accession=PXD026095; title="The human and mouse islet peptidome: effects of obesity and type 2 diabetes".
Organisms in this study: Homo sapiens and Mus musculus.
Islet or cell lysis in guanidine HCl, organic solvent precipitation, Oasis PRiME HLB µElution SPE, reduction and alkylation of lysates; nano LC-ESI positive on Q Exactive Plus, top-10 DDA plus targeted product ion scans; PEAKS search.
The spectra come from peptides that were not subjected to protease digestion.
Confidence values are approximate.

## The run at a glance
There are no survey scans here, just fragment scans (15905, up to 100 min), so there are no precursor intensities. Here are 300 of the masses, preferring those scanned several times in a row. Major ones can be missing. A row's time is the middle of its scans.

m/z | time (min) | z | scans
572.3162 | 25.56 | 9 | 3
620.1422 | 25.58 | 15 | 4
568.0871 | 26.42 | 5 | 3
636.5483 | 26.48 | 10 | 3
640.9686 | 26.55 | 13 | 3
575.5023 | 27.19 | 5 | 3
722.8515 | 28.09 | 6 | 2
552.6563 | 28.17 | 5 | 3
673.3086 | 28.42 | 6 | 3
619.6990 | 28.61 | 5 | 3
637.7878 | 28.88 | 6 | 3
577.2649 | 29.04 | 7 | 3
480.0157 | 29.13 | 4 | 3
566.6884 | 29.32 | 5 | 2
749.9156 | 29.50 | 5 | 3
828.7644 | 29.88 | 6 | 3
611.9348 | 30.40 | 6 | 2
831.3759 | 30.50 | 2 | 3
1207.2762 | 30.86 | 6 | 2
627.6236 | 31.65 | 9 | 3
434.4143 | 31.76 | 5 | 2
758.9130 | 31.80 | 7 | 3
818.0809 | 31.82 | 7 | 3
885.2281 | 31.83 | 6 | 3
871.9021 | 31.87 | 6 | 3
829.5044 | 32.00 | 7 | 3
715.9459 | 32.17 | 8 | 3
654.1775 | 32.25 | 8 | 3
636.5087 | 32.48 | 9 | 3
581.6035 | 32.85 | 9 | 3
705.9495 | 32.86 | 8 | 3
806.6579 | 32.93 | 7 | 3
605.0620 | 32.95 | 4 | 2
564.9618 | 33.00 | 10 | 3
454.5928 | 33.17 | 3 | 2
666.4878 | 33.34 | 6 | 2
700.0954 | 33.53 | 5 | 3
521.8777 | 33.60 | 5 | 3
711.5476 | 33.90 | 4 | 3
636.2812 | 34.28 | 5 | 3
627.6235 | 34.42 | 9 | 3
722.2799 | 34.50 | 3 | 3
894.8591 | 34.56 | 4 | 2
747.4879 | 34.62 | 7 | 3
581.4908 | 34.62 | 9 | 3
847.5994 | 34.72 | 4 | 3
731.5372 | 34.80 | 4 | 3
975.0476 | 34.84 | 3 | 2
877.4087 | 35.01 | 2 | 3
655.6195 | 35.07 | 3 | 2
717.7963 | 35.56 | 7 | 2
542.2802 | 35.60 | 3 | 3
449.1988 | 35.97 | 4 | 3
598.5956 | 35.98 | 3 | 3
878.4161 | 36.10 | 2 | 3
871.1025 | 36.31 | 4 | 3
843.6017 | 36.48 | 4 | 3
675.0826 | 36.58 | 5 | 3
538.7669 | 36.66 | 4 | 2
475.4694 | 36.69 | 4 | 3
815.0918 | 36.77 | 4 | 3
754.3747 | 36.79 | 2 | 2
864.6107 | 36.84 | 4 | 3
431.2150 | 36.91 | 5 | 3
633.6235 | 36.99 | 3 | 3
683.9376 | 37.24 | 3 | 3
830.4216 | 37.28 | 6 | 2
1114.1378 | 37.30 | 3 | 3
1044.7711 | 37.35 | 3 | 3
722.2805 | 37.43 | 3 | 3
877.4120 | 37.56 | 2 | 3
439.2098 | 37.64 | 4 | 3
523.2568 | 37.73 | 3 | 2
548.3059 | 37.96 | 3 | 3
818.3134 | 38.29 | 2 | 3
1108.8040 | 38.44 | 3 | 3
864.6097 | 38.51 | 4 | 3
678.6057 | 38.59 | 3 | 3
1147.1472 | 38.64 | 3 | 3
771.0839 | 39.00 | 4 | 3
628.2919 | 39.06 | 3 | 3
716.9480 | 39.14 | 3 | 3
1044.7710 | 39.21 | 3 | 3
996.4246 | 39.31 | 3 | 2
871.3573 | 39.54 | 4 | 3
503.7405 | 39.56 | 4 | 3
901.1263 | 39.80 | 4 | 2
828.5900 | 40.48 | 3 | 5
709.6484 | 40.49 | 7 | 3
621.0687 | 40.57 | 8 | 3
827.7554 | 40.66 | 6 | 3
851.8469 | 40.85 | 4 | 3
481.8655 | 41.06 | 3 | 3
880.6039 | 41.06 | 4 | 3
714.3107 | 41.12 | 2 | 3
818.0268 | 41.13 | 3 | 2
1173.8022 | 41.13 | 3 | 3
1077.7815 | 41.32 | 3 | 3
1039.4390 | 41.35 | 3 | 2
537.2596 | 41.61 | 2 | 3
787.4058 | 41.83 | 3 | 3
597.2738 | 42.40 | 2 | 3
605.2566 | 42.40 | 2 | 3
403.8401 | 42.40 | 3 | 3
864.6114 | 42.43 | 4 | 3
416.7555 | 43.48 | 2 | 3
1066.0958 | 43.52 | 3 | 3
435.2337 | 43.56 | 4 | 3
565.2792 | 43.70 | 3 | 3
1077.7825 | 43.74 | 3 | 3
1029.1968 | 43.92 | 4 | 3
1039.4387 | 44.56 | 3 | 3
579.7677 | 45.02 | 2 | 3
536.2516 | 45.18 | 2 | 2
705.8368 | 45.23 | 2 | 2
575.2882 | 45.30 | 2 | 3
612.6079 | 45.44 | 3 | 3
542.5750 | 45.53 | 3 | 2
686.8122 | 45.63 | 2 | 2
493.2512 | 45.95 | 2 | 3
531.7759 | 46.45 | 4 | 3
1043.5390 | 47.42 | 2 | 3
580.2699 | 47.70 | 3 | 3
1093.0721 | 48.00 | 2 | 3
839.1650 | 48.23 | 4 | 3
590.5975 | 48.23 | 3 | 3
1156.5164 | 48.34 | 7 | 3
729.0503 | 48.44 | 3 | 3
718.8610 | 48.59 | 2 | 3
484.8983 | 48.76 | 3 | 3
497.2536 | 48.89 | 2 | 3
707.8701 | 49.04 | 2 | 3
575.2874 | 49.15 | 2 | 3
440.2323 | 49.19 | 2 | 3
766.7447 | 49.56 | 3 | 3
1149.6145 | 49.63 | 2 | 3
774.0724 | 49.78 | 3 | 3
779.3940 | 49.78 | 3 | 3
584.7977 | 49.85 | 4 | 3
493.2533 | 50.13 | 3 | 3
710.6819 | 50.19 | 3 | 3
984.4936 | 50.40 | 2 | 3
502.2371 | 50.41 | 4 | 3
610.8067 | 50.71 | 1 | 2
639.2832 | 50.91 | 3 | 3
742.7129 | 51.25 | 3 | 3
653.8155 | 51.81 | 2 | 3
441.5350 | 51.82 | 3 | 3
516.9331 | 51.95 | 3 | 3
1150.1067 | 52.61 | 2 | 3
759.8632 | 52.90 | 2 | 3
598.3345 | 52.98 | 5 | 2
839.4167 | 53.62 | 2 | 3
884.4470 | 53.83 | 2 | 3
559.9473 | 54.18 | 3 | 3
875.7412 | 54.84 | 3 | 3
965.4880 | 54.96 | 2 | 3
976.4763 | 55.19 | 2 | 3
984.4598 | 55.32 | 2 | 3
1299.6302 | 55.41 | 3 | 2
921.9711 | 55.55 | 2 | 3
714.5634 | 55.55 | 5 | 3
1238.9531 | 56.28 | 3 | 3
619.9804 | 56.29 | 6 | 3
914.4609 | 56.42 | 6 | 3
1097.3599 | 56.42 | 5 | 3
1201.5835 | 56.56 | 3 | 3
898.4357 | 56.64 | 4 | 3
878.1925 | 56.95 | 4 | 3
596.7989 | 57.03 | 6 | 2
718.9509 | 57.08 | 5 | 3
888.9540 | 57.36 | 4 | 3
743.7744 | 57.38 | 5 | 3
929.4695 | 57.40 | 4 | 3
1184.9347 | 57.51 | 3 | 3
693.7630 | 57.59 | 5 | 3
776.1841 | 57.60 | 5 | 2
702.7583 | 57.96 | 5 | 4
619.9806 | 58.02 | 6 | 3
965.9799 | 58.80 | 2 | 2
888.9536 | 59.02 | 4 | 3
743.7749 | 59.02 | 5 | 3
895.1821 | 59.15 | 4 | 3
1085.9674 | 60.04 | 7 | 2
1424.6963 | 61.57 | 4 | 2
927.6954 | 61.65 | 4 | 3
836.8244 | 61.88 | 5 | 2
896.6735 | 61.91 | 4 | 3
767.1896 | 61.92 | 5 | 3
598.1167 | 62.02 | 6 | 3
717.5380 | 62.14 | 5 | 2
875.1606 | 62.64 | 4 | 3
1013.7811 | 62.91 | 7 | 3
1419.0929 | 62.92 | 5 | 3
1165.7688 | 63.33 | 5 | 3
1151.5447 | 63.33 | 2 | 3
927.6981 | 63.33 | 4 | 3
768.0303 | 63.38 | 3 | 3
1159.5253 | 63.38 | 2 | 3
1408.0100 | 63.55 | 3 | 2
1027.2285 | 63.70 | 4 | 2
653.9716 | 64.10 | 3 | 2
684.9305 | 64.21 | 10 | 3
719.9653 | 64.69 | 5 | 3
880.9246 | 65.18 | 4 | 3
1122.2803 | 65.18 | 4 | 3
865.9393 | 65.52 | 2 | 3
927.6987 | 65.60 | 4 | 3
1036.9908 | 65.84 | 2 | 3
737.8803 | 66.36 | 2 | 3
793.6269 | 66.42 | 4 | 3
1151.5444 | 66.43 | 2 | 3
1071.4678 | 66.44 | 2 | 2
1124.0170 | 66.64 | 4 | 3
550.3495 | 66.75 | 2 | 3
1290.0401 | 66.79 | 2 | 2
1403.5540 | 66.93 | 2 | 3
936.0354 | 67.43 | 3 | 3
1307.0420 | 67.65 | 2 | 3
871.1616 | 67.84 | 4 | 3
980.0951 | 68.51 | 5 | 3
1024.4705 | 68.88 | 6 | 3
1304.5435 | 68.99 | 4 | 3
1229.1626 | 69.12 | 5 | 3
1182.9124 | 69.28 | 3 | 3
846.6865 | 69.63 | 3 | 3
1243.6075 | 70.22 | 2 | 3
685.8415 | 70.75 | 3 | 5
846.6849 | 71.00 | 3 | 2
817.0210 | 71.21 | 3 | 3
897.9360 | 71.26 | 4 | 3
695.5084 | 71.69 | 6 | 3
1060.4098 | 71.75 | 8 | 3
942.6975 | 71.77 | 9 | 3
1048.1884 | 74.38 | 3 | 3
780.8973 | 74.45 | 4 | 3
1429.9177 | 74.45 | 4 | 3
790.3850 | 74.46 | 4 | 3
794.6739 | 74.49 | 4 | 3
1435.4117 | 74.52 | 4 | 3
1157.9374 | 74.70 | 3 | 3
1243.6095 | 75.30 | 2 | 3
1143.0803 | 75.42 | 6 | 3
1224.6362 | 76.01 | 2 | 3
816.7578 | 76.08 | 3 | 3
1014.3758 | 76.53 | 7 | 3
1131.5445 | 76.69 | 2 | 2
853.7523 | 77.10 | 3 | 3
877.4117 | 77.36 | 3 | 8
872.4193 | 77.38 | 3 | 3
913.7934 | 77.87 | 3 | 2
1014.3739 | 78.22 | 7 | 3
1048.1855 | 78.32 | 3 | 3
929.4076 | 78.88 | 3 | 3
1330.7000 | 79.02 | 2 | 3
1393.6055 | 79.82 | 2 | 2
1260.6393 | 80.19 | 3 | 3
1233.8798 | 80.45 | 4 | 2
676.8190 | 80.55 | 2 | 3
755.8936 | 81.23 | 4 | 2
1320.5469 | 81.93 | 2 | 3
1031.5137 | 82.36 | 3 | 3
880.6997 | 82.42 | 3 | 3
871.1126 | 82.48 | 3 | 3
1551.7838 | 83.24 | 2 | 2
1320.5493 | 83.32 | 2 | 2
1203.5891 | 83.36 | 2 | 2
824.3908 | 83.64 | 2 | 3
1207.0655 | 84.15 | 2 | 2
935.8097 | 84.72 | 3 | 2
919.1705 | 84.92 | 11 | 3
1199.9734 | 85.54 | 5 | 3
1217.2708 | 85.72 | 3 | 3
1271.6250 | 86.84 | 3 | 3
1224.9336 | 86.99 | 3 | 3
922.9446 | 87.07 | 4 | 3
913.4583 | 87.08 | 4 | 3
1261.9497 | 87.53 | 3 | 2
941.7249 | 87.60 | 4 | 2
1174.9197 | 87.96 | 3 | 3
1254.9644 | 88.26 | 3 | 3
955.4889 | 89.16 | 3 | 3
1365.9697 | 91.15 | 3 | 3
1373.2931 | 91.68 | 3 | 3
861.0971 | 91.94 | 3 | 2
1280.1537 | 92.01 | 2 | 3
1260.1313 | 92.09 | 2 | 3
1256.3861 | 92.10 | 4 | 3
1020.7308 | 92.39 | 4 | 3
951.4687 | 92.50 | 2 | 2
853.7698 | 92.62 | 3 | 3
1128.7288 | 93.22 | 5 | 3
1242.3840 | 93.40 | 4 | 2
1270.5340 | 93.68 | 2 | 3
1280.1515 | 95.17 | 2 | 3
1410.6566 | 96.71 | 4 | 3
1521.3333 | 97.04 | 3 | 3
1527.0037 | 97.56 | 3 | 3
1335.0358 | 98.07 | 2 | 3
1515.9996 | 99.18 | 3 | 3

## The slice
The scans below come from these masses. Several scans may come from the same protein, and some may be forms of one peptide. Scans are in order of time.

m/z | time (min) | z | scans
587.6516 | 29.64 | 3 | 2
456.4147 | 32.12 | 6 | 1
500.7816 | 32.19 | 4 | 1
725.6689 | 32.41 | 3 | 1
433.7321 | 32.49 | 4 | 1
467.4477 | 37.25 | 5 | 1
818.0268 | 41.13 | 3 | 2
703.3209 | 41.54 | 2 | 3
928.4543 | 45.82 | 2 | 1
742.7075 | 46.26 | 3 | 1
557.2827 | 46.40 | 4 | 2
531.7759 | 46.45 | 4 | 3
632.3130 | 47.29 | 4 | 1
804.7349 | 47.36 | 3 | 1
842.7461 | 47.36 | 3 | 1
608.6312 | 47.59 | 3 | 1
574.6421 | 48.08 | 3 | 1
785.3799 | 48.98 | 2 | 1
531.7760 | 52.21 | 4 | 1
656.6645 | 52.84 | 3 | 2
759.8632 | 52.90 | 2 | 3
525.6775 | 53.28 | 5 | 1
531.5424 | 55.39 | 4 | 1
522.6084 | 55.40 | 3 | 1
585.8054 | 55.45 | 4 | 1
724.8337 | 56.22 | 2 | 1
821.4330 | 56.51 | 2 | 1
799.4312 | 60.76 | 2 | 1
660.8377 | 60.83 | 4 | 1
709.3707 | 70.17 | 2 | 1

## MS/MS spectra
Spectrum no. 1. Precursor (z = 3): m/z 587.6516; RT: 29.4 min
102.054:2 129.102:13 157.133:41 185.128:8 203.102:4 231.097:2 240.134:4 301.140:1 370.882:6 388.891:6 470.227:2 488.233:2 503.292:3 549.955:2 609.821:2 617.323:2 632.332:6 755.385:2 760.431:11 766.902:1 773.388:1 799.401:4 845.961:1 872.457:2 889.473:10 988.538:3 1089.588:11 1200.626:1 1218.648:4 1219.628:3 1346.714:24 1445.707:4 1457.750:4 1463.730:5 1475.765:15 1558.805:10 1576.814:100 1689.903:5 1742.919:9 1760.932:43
Identified fragments:
- y4, 503.29
- y5, 632.33
- y6, 760.43
- y7, 889.47
- y8, 988.54
- y9, 1089.59
- y10²⁺, 609.82
- y11, 1346.71
- y12, 1475.77
- y13, 1576.81
- y14, 1689.90
- b2, 185.13
- y10-H2O, 1200.63
- y12-H2O, 1457.75
- y13-H2O, 1558.81
- b7-H2O, 755.39
- a2, 157.13
- precursor, 1760.93
- int. TE-CO, 203.10
- int. TE, 231.10
- int. TEKE, 488.23
- imm E, 102.05
Call: AITEKETVEKERQSI
Conf.: secure

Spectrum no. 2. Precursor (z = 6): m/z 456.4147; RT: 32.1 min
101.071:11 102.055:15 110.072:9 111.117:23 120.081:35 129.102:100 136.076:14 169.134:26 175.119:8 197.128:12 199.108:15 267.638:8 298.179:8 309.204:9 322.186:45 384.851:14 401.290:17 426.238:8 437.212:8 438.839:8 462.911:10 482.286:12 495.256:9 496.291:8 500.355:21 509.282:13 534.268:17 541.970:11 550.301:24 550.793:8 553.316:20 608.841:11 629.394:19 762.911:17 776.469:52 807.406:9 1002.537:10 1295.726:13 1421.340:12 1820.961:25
Identified fragments:
- y3, 401.29
- y4, 500.36
- y5, 629.39
- y6, 776.47
- y8²⁺, 496.29
- y9²⁺, 553.32
- b13³⁺, 462.91
- y10-NH3²⁺, 608.84
- b2-NH3, 199.11
- imm Q, 101.07
- imm E, 102.06
- imm F, 120.08
Call: KSGKEVKGEEKGENQNSKFEVRLL
Conf.: probable

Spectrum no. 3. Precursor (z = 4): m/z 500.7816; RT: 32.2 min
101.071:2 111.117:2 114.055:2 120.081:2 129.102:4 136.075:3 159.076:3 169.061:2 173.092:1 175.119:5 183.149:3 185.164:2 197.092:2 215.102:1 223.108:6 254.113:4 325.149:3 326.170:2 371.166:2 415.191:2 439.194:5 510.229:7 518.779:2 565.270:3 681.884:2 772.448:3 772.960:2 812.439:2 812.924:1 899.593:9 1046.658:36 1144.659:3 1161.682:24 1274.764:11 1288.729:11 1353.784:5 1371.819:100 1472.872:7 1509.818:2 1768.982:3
Identified fragments:
- y1, 175.12
- y7, 899.59
- y8, 1046.66
- y9, 1161.68
- y10, 1274.76
- y11, 1371.82
- y12, 1472.87
- y13²⁺, 772.45
- b1, 114.06
- b2, 215.10
- y9-NH3, 1144.66
- y16-NH3, 1768.98
- b2-H2O, 197.09
- b3-H2O, 254.11
- b4-H2O, 325.15
- b5-H2O, 439.19
- b6-H2O, 510.23
- int. TG, 159.08
- int. AT, 173.09
- int. PLD, 326.17
- imm F, 120.08
Call: (+42.01)-ATGANATPLDFPSKKRKR
Conf.: secure

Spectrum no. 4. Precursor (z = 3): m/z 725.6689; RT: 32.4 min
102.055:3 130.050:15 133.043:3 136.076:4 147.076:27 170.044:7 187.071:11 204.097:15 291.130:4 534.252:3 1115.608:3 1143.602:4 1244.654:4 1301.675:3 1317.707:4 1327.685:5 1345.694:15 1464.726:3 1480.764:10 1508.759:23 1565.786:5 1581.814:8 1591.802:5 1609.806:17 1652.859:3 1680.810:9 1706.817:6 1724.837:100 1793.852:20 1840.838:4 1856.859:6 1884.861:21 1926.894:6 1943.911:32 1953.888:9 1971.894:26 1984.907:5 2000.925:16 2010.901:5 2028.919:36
Identified fragments:
- y1, 147.08
- y2, 204.10
- y3, 291.13
- b10, 1143.60
- b11, 1244.65
- b12, 1345.69
- b13, 1508.76
- b14, 1609.81
- b15, 1724.84
- b16, 1884.86
- b17, 1971.89
- b18, 2028.92
- y1-NH3, 130.05
- y2-NH3, 187.07
- b12-H2O, 1327.69
- b14-H2O, 1591.80
- b15-H2O, 1706.82
- b17-H2O, 1953.89
- b18-H2O, 2010.90
- a10, 1115.61
- a12, 1317.71
- a13, 1480.76
- a14, 1581.81
- a16, 1856.86
- a17, 1943.91
- a18, 2000.93
- imm C(cam), 133.04
- imm Y, 136.08
Call: TVTQRRGNMVTTYTDC(+57.02)SGQ
Conf.: secure

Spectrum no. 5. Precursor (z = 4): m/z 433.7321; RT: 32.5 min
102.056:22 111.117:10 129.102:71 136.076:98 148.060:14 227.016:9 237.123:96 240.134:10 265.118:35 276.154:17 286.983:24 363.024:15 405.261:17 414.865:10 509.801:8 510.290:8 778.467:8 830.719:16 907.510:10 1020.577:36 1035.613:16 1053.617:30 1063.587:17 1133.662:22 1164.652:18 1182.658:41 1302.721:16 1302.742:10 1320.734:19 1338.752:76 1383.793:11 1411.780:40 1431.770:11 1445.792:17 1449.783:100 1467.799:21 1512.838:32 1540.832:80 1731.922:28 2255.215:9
Identified fragments:
- y1, 148.06
- y2, 276.15
- y8, 1053.62
- y9, 1182.66
- y11, 1338.75
- y12, 1467.80
- b2, 265.12
- y8-H2O, 1035.61
- y9-H2O, 1164.65
- y11-H2O, 1320.73
- y12-H2O, 1449.78
- a2, 237.12
- imm E, 102.06
- imm Y, 136.08
Call: TYEGVEAKRFFKKE
Conf.: probable

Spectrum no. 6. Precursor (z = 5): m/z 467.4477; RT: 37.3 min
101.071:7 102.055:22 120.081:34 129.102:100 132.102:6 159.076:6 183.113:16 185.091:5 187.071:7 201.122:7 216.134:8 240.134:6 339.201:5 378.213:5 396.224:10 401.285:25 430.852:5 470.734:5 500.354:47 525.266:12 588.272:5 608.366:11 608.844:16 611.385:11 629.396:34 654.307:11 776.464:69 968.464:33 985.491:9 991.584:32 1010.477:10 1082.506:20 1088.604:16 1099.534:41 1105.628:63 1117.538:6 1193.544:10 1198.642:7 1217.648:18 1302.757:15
Compared with scan 2, the neutral mass is about 400.24 Da lighter. The peaks in common include that scan's y3, y4, y5 and y6.
Identified fragments:
- y1, 132.10
- y3, 401.29
- y4, 500.35
- y5, 629.40
- y6, 776.46
- y8, 991.58
- y9, 1105.63
- y5-H2O, 611.39
- y9-NH3, 1088.60
- b3-H2O, 339.20
- b4-H2O, 396.22
- b5-H2O, 525.27
- b6-H2O, 654.31
- b9-H2O, 968.46
- b10-H2O, 1082.51
- a1, 102.06
- a2, 201.12
- int. GE-CO, 159.08
- int. GE, 187.07
- int. SK, 216.13
- imm Q, 101.07
- imm F, 120.08
Call: EVKGEEKGENQNSKFEVRLL
Conf.: probable

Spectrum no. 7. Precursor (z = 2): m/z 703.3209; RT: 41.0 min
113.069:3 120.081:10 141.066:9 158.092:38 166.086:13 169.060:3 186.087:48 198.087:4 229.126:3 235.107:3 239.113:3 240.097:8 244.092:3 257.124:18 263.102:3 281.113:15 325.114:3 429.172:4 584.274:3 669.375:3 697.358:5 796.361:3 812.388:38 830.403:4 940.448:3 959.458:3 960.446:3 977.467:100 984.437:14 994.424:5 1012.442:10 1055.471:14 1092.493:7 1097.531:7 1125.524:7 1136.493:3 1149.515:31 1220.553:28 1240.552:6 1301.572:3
Identified fragments:
- y1, 166.09
- y2, 281.11
- y8, 977.47
- y9, 1092.49
- y10, 1149.52
- y11, 1220.55
- b2, 186.09
- b3, 257.12
- b5, 429.17
- b8, 796.36
- b10, 1012.44
- b11, 1125.52
- b12, 1240.55
- y2-H2O, 263.10
- y8-H2O, 959.46
- y8-NH3, 960.45
- b2-NH3, 169.06
- b3-H2O, 239.11
- b3-NH3, 240.10
- b10-H2O, 994.42
- a2, 158.09
- a3, 229.13
- a11, 1097.53
- int. AGD, 244.09
- int. PNRES, 584.27
- int. PNRESL, 697.36
- imm F, 120.08
Call: NAAGDPNRESLDF
Conf.: secure

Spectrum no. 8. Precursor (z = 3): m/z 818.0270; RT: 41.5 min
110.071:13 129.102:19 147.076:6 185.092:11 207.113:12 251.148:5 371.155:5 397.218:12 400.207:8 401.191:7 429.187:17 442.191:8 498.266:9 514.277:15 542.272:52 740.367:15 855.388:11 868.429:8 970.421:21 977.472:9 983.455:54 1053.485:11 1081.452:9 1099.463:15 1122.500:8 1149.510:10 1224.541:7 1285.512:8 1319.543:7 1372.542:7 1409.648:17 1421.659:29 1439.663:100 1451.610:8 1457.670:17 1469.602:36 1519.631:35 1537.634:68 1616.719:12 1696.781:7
Identified fragments:
- y1, 147.08
- y3, 397.22
- y4, 498.27
- y7, 855.39
- y8, 970.42
- y9, 1099.46
- y11, 1285.51
- y13, 1469.60
- b4, 429.19
- b5, 542.27
- b7, 740.37
- b8, 868.43
- b9, 983.46
- y9-H2O, 1081.45
- y13-H2O, 1451.61
- a2, 207.11
- a4, 401.19
- a5, 514.28
- int. PS, 185.09
- int. HL, 251.15
- int. PSGE, 371.16
- int. PTQD, 442.19
- imm H, 110.07
Call: SFGHLPTQDPSGEEDDNQTHLQ
Conf.: secure

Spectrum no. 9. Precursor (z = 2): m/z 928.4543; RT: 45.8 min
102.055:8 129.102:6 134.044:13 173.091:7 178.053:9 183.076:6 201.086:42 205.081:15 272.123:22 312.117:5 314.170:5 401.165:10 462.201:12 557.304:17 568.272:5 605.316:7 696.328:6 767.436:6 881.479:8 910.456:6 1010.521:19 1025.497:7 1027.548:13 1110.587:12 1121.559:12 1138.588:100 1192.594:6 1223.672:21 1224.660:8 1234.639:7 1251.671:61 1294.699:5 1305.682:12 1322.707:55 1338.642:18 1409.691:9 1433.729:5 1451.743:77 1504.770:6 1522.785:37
Identified fragments:
- y1, 134.04
- y2, 205.08
- b5, 557.30
- b7, 767.44
- b8, 881.48
- b9, 1010.52
- b10, 1138.59
- b11, 1251.67
- b12, 1322.71
- b13, 1451.74
- b14, 1522.79
- b10-NH3, 1121.56
- b11-NH3, 1234.64
- b12-NH3, 1305.68
- b13-H2O, 1433.73
- b14-H2O, 1504.77
- a10, 1110.59
- a11, 1223.67
- a12, 1294.70
- int. AE-CO, 173.09
- int. AE-H2O, 183.08
- int. AE, 201.09
- int. AEA, 272.12
- int. IAE, 314.17
- int. AEAE, 401.17
- imm E, 102.06
Call: LSAERPLNEQIAEAEAD
Conf.: secure

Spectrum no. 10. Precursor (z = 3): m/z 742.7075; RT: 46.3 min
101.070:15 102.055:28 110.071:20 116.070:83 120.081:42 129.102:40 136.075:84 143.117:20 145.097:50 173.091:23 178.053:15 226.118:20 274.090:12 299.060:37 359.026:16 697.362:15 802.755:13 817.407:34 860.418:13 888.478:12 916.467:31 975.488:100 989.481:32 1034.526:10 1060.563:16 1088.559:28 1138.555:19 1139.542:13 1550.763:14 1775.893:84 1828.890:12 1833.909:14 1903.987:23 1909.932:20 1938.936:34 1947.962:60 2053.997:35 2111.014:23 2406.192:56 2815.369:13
Identified fragments:
- y1, 116.07
- y8, 975.49
- y9, 1138.56
- y15, 1828.89
- y17, 2054.00
- b2, 173.09
- b9, 989.48
- b10, 1088.56
- b16, 1833.91
- b17, 1947.96
- b18, 2111.01
- y7-H2O, 860.42
- y16-H2O, 1938.94
- a2, 145.10
- a10, 1060.56
- int. PQ, 226.12
- imm Q, 101.07
- imm E, 102.06
- imm H, 110.07
- imm F, 120.08
- imm Y, 136.08
Call: TAPQHHLFGVYPSRLENYP
Conf.: probable

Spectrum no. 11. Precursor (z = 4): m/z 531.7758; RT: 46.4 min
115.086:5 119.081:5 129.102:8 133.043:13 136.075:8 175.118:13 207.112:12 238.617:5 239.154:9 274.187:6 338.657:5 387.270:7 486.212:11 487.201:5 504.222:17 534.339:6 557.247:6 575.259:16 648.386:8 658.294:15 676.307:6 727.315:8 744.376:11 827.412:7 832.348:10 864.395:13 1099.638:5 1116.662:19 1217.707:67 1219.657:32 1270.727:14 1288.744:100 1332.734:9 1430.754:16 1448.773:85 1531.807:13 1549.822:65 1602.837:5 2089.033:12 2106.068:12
Identified fragments:
- y1, 175.12
- y2, 274.19
- y3, 387.27
- y4, 534.34
- y5, 648.39
- y9, 1116.66
- y10, 1217.71
- y11, 1288.74
- y12, 1448.77
- y13, 1549.82
- b4, 504.22
- b5, 575.26
- b6, 676.31
- b6²⁺, 338.66
- y9-NH3, 1099.64
- y11-H2O, 1270.73
- y12-H2O, 1430.75
- y13-H2O, 1531.81
- y14-H2O, 1602.84
- b4-H2O, 486.21
- b5-H2O, 557.25
- b6-H2O, 658.29
- imm C(cam), 133.04
Call: KC(+57.02)NTATC(+57.02)ATQRLANFLVR
Conf.: secure

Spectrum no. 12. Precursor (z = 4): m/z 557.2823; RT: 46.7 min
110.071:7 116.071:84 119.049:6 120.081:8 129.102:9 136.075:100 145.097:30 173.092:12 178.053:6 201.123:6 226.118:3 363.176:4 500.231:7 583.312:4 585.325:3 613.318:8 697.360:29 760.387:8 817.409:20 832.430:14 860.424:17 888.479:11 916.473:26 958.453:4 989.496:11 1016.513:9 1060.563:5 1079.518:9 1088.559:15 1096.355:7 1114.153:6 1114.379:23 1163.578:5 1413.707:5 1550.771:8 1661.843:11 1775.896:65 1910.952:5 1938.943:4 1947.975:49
Same neutral mass as scan 10, at another charge and at about the same time. The peaks in common include that scan's b2, b9, b10, b17 and y1.
Identified fragments:
- y1, 116.07
- b2, 173.09
- b9, 989.50
- b10, 1088.56
- b17, 1947.98
- y7-H2O, 860.42
- y8-NH3, 958.45
- y16-H2O, 1938.94
- a2, 145.10
- a10, 1060.56
- int. PQ, 226.12
- int. PQH, 363.18
- int. PQHHL, 613.32
- int. PSRLEN, 697.36
- int. PQHHLF, 760.39
- imm H, 110.07
- imm F, 120.08
- imm Y, 136.08
Call: TAPQHHLFGVYPSRLENYP
Conf.: probable

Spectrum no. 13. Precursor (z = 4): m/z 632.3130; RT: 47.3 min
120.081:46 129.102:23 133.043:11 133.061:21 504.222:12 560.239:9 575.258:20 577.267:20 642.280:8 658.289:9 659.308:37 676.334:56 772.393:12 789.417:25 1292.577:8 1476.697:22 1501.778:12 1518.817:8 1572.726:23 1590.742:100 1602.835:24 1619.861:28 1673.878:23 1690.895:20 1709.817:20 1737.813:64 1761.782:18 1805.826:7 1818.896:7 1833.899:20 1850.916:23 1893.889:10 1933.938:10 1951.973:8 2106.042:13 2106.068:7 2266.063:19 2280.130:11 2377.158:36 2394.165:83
Against scan 11, the neutral mass is about 402.15 Da heavier. Shared peaks include that scan's b4 and b5. Moved by the same mass: that scan's y1 to 577.27 (y5 here), y2 to 676.33 (y6 here), y3 to 789.42 (y7 here), y9 to 1518.82 (y13 here), y10 to 1619.86 (y14 here).
Identified fragments:
- y1, 133.06
- y5, 577.27
- y6, 676.33
- y7, 789.42
- y13, 1518.82
- y14, 1619.86
- y15, 1690.90
- y17, 1951.97
- b4, 504.22
- b5, 575.26
- b11, 1292.58
- b13, 1476.70
- b14, 1590.74
- b15, 1737.81
- b18, 2106.07
- b20, 2280.13
- b21, 2394.17
- y5-NH3, 560.24
- y6-NH3, 659.31
- y7-NH3, 772.39
- y13-NH3, 1501.78
- y14-NH3, 1602.84
- y15-NH3, 1673.88
- y19-H2O, 2106.04
- b6-H2O, 658.29
- b14-H2O, 1572.73
- b21-NH3, 2377.16
- a15, 1709.82
- imm F, 120.08
- imm C(cam), 133.04
Call: KC(+57.02)NTATC(+57.02)ATQRLANFLVRSSNN
Conf.: secure

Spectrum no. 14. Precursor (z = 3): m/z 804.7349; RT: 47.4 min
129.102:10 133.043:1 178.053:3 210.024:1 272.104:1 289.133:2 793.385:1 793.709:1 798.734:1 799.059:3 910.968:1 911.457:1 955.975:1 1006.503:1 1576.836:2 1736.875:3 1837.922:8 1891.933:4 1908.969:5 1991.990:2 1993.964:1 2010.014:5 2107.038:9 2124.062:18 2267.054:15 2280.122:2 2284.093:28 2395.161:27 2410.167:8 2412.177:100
Relative to scan 13, the neutral mass is about 114.04 Da lighter. Recurring here: scan 13's b20. Shifted by that mass: that scan's y15 to 1576.84 (y14 here), y17 to 1837.92 (y16 here).
Identified fragments:
- y14, 1576.84
- y15, 1736.88
- y16, 1837.92
- y17, 1908.97
- y18, 2010.01
- y19, 2124.06
- y20, 2284.09
- b2, 289.13
- b20, 2280.12
- y16-NH3²⁺, 910.97
- y17-NH3, 1891.93
- y18-H2O, 1991.99
- y19-NH3, 2107.04
- y20-NH3, 2267.05
- b2-NH3, 272.10
- precursor-H2O³⁺, 798.73
- precursor-NH3³⁺, 799.06
- precursor, 2412.18
- imm C(cam), 133.04
Call: KC(+57.02)NTATC(+57.02)ATQRLANFLVRSSN
Conf.: probable

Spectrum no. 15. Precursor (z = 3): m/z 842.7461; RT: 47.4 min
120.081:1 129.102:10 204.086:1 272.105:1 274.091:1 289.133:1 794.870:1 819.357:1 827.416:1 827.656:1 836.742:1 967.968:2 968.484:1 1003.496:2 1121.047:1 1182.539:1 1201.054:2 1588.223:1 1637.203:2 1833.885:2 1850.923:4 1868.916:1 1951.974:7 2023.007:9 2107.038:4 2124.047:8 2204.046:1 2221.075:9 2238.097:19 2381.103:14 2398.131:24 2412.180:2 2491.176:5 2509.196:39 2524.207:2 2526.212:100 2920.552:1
Against scan 14, the neutral mass is about 114.03 Da heavier. The peaks in common include scan 14's b2. Shifted by that mass: that scan's y16 to 1951.97 (y17 here), y17 to 2023.01 (y18 here), y18 to 2124.05 (y19 here), y19 to 2238.10 (y20 here), y20 to 2398.13 (y21 here).
Identified fragments:
- y17, 1951.97
- y18, 2023.01
- y19, 2124.05
- y20, 2238.10
- y21, 2398.13
- b2, 289.13
- y17-NH3²⁺, 967.97
- y18-NH3²⁺, 1003.50
- y19-NH3, 2107.04
- y20-NH3, 2221.08
- y21-NH3, 2381.10
- b2-NH3, 272.11
- b16-NH3, 1833.89
- precursor-H2O³⁺, 836.74
- precursor, 2526.21
- imm F, 120.08
Call: KC(+57.02)NTATC(+57.02)ATQRLANFLVRSSNN
Conf.: probable

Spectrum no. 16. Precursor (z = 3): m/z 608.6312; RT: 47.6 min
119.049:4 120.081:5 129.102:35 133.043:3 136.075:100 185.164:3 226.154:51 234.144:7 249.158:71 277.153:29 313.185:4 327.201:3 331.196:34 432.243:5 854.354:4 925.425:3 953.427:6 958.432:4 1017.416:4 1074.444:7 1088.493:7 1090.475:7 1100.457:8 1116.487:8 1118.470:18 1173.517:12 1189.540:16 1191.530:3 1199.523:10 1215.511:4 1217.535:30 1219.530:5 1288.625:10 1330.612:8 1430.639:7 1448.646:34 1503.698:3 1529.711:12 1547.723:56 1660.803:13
Identified fragments:
- y2, 234.14
- y3, 331.20
- y4, 432.24
- y11, 1288.63
- y12, 1448.65
- y13, 1547.72
- y14, 1660.80
- b2, 277.15
- y3-H2O, 313.19
- y12-H2O, 1430.64
- y13-H2O, 1529.71
- a2, 249.16
- int. PK, 226.15
- int. TPK, 327.20
- imm F, 120.08
- imm C(cam), 133.04
- imm Y, 136.08
Call: YLVC(+57.02)GERGFFYTPKS
Conf.: secure

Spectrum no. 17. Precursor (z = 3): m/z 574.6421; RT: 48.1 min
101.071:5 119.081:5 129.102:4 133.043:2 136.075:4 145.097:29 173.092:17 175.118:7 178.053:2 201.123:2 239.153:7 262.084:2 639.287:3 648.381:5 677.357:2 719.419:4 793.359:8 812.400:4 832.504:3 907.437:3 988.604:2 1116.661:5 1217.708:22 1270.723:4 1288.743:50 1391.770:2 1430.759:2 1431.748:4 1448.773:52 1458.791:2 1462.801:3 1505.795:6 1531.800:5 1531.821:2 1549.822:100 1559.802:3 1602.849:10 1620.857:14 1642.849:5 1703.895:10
Relative to scan 11, this peptide measures about 402.17 Da lighter. The peaks in common include scan 11's y1, y5, y9, y10, y11, y12 and y13. Shifted by that mass: scan 11's b5 to 173.09 (b2 here).
Identified fragments:
- y1, 175.12
- y5, 648.38
- y6, 719.42
- y7, 832.50
- y8, 988.60
- y9, 1116.66
- y10, 1217.71
- y11, 1288.74
- y12, 1448.77
- y13, 1549.82
- y14, 1620.86
- b2, 173.09
- y11-H2O, 1270.72
- y12-H2O, 1430.76
- y12-NH3, 1431.75
- y13-H2O, 1531.82
- y14-H2O, 1602.85
- a2, 145.10
- int. TC(+57.02), 262.08
- imm Q, 101.07
- imm C(cam), 133.04
Call: TATC(+57.02)ATQRLANFLVR
Conf.: secure

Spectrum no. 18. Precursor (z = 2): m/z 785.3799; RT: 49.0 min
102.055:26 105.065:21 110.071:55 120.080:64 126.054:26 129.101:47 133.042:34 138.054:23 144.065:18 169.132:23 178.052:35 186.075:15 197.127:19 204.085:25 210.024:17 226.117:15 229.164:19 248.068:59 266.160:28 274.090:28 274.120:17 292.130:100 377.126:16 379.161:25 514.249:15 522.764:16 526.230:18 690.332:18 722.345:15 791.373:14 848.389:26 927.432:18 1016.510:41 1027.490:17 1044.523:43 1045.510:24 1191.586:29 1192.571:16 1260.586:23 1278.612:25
Identified fragments:
- y2, 292.13
- y3, 379.16
- y4, 526.23
- y6, 722.35
- b2, 266.16
- b5, 690.33
- b6, 791.37
- b7, 848.39
- b9, 1044.52
- b9²⁺, 522.76
- b10, 1191.59
- b11, 1278.61
- y2-H2O, 274.12
- b8-H2O, 927.43
- b9-NH3, 1027.49
- b9-NH3²⁺, 514.25
- int. PV-CO, 169.13
- int. PV, 197.13
- int. SC(+57.02), 248.07
- imm H, 110.07
- imm F, 120.08
- imm C(cam), 133.04
Call: HKFYNTGPVFSC(+57.02)L
Conf.: secure

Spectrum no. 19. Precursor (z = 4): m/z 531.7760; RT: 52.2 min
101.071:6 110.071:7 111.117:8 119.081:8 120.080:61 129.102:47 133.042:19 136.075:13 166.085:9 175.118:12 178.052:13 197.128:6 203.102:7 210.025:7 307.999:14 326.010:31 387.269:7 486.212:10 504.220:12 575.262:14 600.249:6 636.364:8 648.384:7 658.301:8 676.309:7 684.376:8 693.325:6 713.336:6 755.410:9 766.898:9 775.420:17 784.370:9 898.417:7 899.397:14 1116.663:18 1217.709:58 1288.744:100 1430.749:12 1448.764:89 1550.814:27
Same precursor as scan 11, but 6 min later. Recurring here: that scan's b6, y1, y3, y5, y9, y10, y11 and y12.
Identified fragments:
- y1, 175.12
- y3, 387.27
- y5, 648.38
- y9, 1116.66
- y10, 1217.71
- y11, 1288.74
- y12, 1448.76
- y13²⁺, 775.42
- b4, 504.22
- b5, 575.26
- b6, 676.31
- y11-NH3²⁺, 636.36
- y12-H2O, 1430.75
- y13-NH3²⁺, 766.90
- b4-H2O, 486.21
- b6-H2O, 658.30
- imm Q, 101.07
- imm F, 120.08
- imm C(cam), 133.04
Call: KC(+57.02)NTATC(+57.02)ATQRLANFLVR
Conf.: secure

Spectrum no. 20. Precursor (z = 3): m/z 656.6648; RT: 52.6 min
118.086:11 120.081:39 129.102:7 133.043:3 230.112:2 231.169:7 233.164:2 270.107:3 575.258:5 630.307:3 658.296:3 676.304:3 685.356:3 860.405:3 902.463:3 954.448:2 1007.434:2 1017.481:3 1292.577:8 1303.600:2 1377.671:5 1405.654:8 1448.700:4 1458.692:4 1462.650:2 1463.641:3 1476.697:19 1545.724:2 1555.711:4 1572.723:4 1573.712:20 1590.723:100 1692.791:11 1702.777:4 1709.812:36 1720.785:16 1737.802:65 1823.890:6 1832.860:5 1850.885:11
Compared with scan 11, the neutral mass is about 156.10 Da lighter. Recurring here: that scan's b5 and b6. Moved by the same mass: that scan's y2 to 118.09 (y1 here), y3 to 231.17 (y2 here).
Identified fragments:
- y1, 118.09
- y2, 231.17
- b5, 575.26
- b6, 676.30
- b11, 1292.58
- b12, 1405.65
- b13, 1476.70
- b14, 1590.72
- b15, 1737.80
- b16, 1850.89
- b6-H2O, 658.30
- b13-H2O, 1458.69
- b14-H2O, 1572.72
- b14-NH3, 1573.71
- b15-NH3, 1720.79
- b15-H2O²⁺, 860.41
- b16-H2O, 1832.86
- a12, 1377.67
- a13, 1448.70
- a15, 1709.81
- int. TQ, 230.11
- imm F, 120.08
- imm C(cam), 133.04
Call: KC(+57.02)NTATC(+57.02)ATQRLANFLV
Conf.: secure

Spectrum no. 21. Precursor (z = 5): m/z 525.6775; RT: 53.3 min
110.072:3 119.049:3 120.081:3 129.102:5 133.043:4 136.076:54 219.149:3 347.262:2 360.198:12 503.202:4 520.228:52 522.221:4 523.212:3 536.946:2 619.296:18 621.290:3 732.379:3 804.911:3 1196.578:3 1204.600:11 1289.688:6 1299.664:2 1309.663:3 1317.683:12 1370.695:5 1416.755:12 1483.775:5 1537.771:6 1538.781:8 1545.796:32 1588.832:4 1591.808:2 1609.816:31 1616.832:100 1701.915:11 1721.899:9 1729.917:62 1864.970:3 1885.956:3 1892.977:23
Identified fragments:
- y3, 360.20
- y4, 520.23
- y5, 619.30
- y6, 732.38
- b10, 1204.60
- b11, 1317.68
- b12, 1416.76
- b13, 1545.80
- b14, 1616.83
- b15, 1729.92
- b16, 1892.98
- y4-NH3, 503.20
- b11-H2O, 1299.66
- a2, 219.15
- a11, 1289.69
- a14, 1588.83
- a15, 1701.92
- imm H, 110.07
- imm F, 120.08
- imm C(cam), 133.04
- imm Y, 136.08
Call: FVKQHLC(+57.02)GPHLVEALYLVC(+57.02)GER-(-0.98)
Conf.: probable

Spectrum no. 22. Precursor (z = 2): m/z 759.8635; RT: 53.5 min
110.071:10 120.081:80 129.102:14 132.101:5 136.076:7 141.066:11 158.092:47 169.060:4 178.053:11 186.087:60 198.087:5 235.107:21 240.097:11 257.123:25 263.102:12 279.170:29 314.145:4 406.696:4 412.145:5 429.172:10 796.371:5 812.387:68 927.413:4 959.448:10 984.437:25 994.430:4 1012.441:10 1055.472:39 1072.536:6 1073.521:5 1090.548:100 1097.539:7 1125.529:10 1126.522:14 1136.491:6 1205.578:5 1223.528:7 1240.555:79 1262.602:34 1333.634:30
Relative to scan 7, this peptide measures about 113.09 Da heavier. Shared peaks include that scan's b2, b3, b5, b8, b10, b11 and b12. Shifted by that mass: scan 7's y1 to 279.17 (y2 here), y8 to 1090.55 (y9 here), y9 to 1205.58 (y10 here), y10 to 1262.60 (y11 here), y11 to 1333.63 (y12 here).
Identified fragments:
- y1, 132.10
- y2, 279.17
- y9, 1090.55
- y10, 1205.58
- y11, 1262.60
- y12, 1333.63
- b2, 186.09
- b3, 257.12
- b4, 314.15
- b5, 429.17
- b8, 796.37
- b10, 1012.44
- b11, 1125.53
- b12, 1240.56
- y9-H2O, 1072.54
- y9-NH3, 1073.52
- b2-NH3, 169.06
- b3-NH3, 240.10
- b5-NH3, 412.15
- b10-H2O, 994.43
- b12-NH3, 1223.53
- a2, 158.09
- int. DF-CO, 235.11
- int. DF, 263.10
- imm F, 120.08
Call: NAAGDPNRESLDFL
Conf.: secure

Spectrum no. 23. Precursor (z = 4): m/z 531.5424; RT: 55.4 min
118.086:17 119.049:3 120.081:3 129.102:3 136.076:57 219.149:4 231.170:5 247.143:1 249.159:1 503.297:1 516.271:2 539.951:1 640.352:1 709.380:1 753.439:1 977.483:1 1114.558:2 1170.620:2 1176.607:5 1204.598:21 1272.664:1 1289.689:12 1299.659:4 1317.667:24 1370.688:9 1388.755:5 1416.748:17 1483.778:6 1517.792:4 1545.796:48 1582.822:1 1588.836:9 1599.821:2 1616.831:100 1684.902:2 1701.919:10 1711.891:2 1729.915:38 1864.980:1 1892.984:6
Compared with scan 21, the neutral mass is about 501.21 Da lighter. Recurring here: scan 21's b10, b11, b12, b13, b14, b15 and b16. Shifted by that mass: that scan's y5 to 118.09 (y1 here), y6 to 231.17 (y2 here).
Identified fragments:
- y1, 118.09
- y2, 231.17
- y12, 1370.69
- y13, 1483.78
- b2, 247.14
- b4, 503.30
- b5, 640.35
- b6, 753.44
- b10, 1204.60
- b11, 1317.67
- b12, 1416.75
- b13, 1545.80
- b14, 1616.83
- b15, 1729.92
- b16, 1892.98
- b11-H2O, 1299.66
- b14-NH3, 1599.82
- b15-H2O, 1711.89
- a2, 219.15
- a10, 1176.61
- a11, 1289.69
- a12, 1388.76
- a13, 1517.79
- a14, 1588.84
- a15, 1701.92
- a16, 1864.98
- imm F, 120.08
- imm Y, 136.08
Call: FVKQHLC(+57.02)GPHLVEALYLV
Conf.: secure

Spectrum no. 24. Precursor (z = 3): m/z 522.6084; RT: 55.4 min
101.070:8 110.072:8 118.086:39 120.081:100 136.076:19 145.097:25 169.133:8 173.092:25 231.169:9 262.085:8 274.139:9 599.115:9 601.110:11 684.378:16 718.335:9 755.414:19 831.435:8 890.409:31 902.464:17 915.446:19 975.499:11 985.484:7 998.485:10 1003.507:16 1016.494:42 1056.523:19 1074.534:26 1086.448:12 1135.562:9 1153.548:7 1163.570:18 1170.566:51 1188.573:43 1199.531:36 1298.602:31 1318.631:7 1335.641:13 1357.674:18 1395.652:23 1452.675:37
Compared with scan 20, this peptide measures about 402.17 Da lighter. Recurring here: scan 20's y1 and y2. Moved by the same mass: that scan's b5 to 173.09 (b2 here), b6 to 274.14 (b3 here), b11 to 890.41 (b8 here), b13 to 1074.53 (b10 here), b14 to 1188.57 (b11 here).
Identified fragments:
- y1, 118.09
- y2, 231.17
- b2, 173.09
- b3, 274.14
- b8, 890.41
- b10, 1074.53
- b11, 1188.57
- b12, 1335.64
- b9-H2O, 985.48
- b10-H2O, 1056.52
- b11-H2O, 1170.57
- a2, 145.10
- int. TC(+57.02), 262.09
- imm Q, 101.07
- imm F, 120.08
Call: TATC(+57.02)ATQRLANFLV
Conf.: secure

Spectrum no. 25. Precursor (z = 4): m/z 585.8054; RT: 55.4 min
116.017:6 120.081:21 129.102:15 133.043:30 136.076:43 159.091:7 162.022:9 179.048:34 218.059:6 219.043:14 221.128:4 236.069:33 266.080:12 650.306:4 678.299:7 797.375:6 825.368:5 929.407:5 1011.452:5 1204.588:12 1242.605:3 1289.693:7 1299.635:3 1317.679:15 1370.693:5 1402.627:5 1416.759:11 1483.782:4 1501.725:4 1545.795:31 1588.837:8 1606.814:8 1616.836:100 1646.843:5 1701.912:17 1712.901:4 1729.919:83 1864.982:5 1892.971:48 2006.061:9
Against scan 23, the neutral mass is about 217.05 Da heavier. The peaks in common include scan 23's b10, b11, b12, b13, b14, b15 and b16.
Identified fragments:
- y2, 236.07
- y12, 1370.69
- b10, 1204.59
- b11, 1317.68
- b12, 1416.76
- b13, 1545.80
- b14, 1616.84
- b15, 1729.92
- b16, 1892.97
- b17, 2006.06
- y2-H2O, 218.06
- b15-NH3, 1712.90
- a11, 1289.69
- a14, 1588.84
- a15, 1701.91
- a16, 1864.98
- imm F, 120.08
- imm C(cam), 133.04
- imm Y, 136.08
Call: FVKQHLC(+57.02)GPHLVEALYLVC(+57.02)G
Conf.: secure

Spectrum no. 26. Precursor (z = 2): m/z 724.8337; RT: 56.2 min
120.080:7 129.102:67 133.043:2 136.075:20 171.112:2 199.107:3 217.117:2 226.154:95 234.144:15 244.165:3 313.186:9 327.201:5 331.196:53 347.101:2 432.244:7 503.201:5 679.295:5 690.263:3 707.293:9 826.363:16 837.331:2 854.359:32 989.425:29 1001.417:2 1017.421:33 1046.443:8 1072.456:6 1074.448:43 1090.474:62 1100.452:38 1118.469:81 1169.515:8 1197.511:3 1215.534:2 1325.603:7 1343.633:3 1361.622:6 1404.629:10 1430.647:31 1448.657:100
Compared with scan 16, this peptide measures about 375.22 Da lighter. Shared peaks include scan 16's y2, y3 and y4.
Identified fragments:
- y2, 234.14
- y3, 331.20
- y4, 432.24
- b3, 347.10
- b4, 503.20
- b6, 707.29
- b7, 854.36
- b8, 1017.42
- b9, 1118.47
- y2-NH3, 217.12
- y3-H2O, 313.19
- b6-NH3, 690.26
- b7-NH3, 837.33
- b9-H2O, 1100.45
- b10-H2O, 1197.51
- b11-H2O, 1325.60
- a1, 133.04
- a6, 679.30
- a7, 826.36
- a8, 989.43
- a9, 1090.47
- precursor, 1448.66
- int. TP-CO, 171.11
- int. TP, 199.11
- int. PK, 226.15
- int. TPK, 327.20
- imm F, 120.08
- imm Y, 136.08
Call: C(+57.02)GERGFFYTPKS
Conf.: secure

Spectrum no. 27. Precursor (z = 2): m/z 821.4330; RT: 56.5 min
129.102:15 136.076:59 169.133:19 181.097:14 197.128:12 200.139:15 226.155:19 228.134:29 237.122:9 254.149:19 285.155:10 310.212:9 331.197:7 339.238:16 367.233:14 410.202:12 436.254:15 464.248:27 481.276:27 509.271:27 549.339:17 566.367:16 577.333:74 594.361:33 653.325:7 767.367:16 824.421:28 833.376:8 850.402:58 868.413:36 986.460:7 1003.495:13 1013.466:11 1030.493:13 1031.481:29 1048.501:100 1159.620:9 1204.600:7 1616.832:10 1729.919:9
Identified fragments:
- y1, 181.10
- y10, 1048.50
- b2, 228.13
- b3, 285.16
- b5, 481.28
- b6, 594.36
- y10-H2O, 1030.49
- y10-NH3, 1031.48
- b5-NH3, 464.25
- b6-NH3, 577.33
- a2, 200.14
- a6, 566.37
- int. PV-CO, 169.13
- int. PV, 197.13
- int. GPV, 254.15
- int. PVL, 310.21
- int. LGPV, 367.23
- int. PPTN, 410.20
- int. PPTNV, 509.27
- imm Y, 136.08
Call: NLGPVLPPTNVGSNTY-(-0.98)
Conf.: favoured
Alternative assignments: NLGPVLPTPNVGSNTY-(-0.98), outside chance
Two adjacent residues could be the other way round.

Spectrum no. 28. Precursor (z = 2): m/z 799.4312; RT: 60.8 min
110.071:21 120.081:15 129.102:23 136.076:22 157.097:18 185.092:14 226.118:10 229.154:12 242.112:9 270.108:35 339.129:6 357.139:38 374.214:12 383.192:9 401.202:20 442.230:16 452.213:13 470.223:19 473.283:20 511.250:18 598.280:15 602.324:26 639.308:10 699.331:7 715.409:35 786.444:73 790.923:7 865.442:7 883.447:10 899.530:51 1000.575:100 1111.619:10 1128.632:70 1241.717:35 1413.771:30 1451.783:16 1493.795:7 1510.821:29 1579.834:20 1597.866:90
Identified fragments:
- y3, 374.21
- y4, 473.28
- y5, 602.32
- y6, 715.41
- y7, 786.44
- y8, 899.53
- y9, 1000.58
- y10, 1128.63
- y11, 1241.72
- y13, 1413.77
- y14, 1510.82
- b2, 185.09
- b3, 242.11
- b4, 357.14
- b5, 470.22
- b6, 598.28
- b7, 699.33
- b9, 883.45
- b14, 1451.78
- y14-NH3, 1493.80
- b4-H2O, 339.13
- b5-H2O, 452.21
- b9-H2O, 865.44
- a2, 157.10
- a5, 442.23
- precursor-NH3²⁺, 790.92
- int. PGD, 270.11
- int. PGDL, 383.19
- int. PGDLQ, 511.25
Call: SPGDLQTLALEVARQ
Conf.: secure

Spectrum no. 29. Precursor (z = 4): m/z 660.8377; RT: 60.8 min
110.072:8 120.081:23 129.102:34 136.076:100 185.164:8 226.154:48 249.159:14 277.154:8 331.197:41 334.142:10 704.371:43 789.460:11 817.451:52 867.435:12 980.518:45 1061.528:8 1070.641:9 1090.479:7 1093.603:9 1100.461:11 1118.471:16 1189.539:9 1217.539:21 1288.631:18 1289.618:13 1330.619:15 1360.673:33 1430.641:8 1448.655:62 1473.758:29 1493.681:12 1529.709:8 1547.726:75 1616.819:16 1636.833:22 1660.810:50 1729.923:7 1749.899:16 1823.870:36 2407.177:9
Against scan 16, this peptide measures about 816.45 Da heavier. The peaks in common include that scan's y3, y11, y12, y13 and y14. Moved by the same mass: scan 16's b2 to 1093.60 (b10 here).
Identified fragments:
- y3, 331.20
- y11, 1288.63
- y12, 1448.66
- y13, 1547.73
- y14, 1660.81
- y15, 1823.87
- b7, 704.37
- b8, 817.45
- b9, 980.52
- b10, 1093.60
- b21, 2407.18
- y12-H2O, 1430.64
- y13-H2O, 1529.71
- b16-H2O²⁺, 867.44
- a8, 789.46
- int. PK, 226.15
- int. LY-CO, 249.16
- int. LY, 277.15
- imm H, 110.07
- imm F, 120.08
- imm Y, 136.08
Call: GPHLVEALYLVC(+57.02)GERGFFYTPKS
Conf.: probable

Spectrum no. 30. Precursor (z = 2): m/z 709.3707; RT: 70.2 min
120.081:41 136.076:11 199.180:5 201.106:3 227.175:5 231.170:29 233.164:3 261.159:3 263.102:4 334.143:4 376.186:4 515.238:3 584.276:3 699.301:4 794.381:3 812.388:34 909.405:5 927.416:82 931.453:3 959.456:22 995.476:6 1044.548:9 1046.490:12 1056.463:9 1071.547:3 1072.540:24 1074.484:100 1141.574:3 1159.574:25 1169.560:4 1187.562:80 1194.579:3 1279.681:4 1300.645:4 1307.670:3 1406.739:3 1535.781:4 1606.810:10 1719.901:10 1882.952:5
Identified fragments:
- y2, 231.17
- b6, 699.30
- b7, 812.39
- b8, 927.42
- b9, 1074.48
- b10, 1187.56
- b11, 1300.65
- b7-H2O, 794.38
- b8-H2O, 909.41
- b9-H2O, 1056.46
- b10-H2O, 1169.56
- a9, 1046.49
- a10, 1159.57
- int. LL-CO, 199.18
- int. LL, 227.18
- int. FL-CO, 233.16
- int. FL, 261.16
- int. DF, 263.10
- int. LDF, 376.19
- int. PNRES, 584.28
- imm F, 120.08
Call: DPNRESLDFLLV
Conf.: secure

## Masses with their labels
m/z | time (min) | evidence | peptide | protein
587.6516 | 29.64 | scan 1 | AITEKETVEKERQSI | Scg3
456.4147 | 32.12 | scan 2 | KSGKEVKGEEKGENQNSKFEVRLL | Chgb
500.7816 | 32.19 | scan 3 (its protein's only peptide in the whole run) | (+42.01)-ATGANATPLDFPSKKRKR | Sf1 (rests on one peptide)
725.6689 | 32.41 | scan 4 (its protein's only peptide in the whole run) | TVTQRRGNMVTTYTDC(+57.02)SGQ | Dnajb9 (rests on one peptide)
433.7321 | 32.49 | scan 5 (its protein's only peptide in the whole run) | TYEGVEAKRFFKKE | Fabp2 (rests on one peptide)
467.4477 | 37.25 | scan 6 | EVKGEEKGENQNSKFEVRLL | Chgb
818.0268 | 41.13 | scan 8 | SFGHLPTQDPSGEEDDNQTHLQ | Ucn3
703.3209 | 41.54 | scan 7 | NAAGDPNRESLDF | Iapp
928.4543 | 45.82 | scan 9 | LSAERPLNEQIAEAEAD | Scg3
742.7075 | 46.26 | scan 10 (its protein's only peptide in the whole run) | TAPQHHLFGVYPSRLENYP | Pappa2 (rests on one peptide)
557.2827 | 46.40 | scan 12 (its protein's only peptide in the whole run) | TAPQHHLFGVYPSRLENYP | Pappa2 (rests on one peptide)
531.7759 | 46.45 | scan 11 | KC(+57.02)NTATC(+57.02)ATQRLANFLVR | Iapp
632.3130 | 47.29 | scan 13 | KC(+57.02)NTATC(+57.02)ATQRLANFLVRSSNN | Iapp
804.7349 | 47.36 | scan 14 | KC(+57.02)NTATC(+57.02)ATQRLANFLVRSSN | Iapp
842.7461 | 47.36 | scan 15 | KC(+57.02)NTATC(+57.02)ATQRLANFLVRSSNN | Iapp
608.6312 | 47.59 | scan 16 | YLVC(+57.02)GERGFFYTPKS | Ins1
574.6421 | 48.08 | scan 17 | TATC(+57.02)ATQRLANFLVR | Iapp
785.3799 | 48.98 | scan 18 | HKFYNTGPVFSC(+57.02)L | Ucn3
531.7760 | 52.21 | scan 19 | KC(+57.02)NTATC(+57.02)ATQRLANFLVR | Iapp
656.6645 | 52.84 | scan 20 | KC(+57.02)NTATC(+57.02)ATQRLANFLV | Iapp
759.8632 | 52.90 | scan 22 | NAAGDPNRESLDFL | Iapp
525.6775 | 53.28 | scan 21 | FVKQHLC(+57.02)GPHLVEALYLVC(+57.02)GER-(-0.98) | Ins1
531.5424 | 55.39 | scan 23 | FVKQHLC(+57.02)GPHLVEALYLV | Ins1
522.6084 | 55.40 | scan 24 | TATC(+57.02)ATQRLANFLV | Iapp
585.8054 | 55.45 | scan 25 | FVKQHLC(+57.02)GPHLVEALYLVC(+57.02)G | Ins1
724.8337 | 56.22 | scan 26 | C(+57.02)GERGFFYTPKS | Ins1
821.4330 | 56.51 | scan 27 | NLGPVLPPTNVGSNTY-(-0.98) (uncertain) | Iapp, if the peptide is right
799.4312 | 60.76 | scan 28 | SPGDLQTLALEVARQ | Ins1
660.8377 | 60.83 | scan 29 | GPHLVEALYLVC(+57.02)GERGFFYTPKS | Ins1
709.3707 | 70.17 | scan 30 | DPNRESLDFLLV | Iapp

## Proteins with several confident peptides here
- Scans 1 and 9: 2 peptides of Secretogranin-3 (Scg3, P47867, Mus musculus). These scans cover residues 39-55 and 83-97 of its 471 residues.
- Scans 2 and 6: 2 peptides of Secretogranin-1 (Chgb, P16014, Mus musculus). These scans cover residues 63-86 of its 677 residues.
- Scans 7, 11, 13, 14, 15, 17, 19, 20, 22, 24 and 30: 9 peptides of Islet amyloid polypeptide (Iapp, P12968, Mus musculus). These scans cover residues 38-59 and 78-93 of its 93 residues. Scan 27 may belong here too.
- Scans 8 and 18: 2 peptides of Urocortin-3 (Ucn3, Q924A4, Mus musculus). These scans cover residues 24-36 and 58-79 of its 164 residues.
- Scans 16, 21, 23, 25, 26, 28 and 29: 7 peptides of Insulin-1 (Ins1, P01325, Mus musculus). These scans cover residues 25-54 and 71-85 of its 108 residues.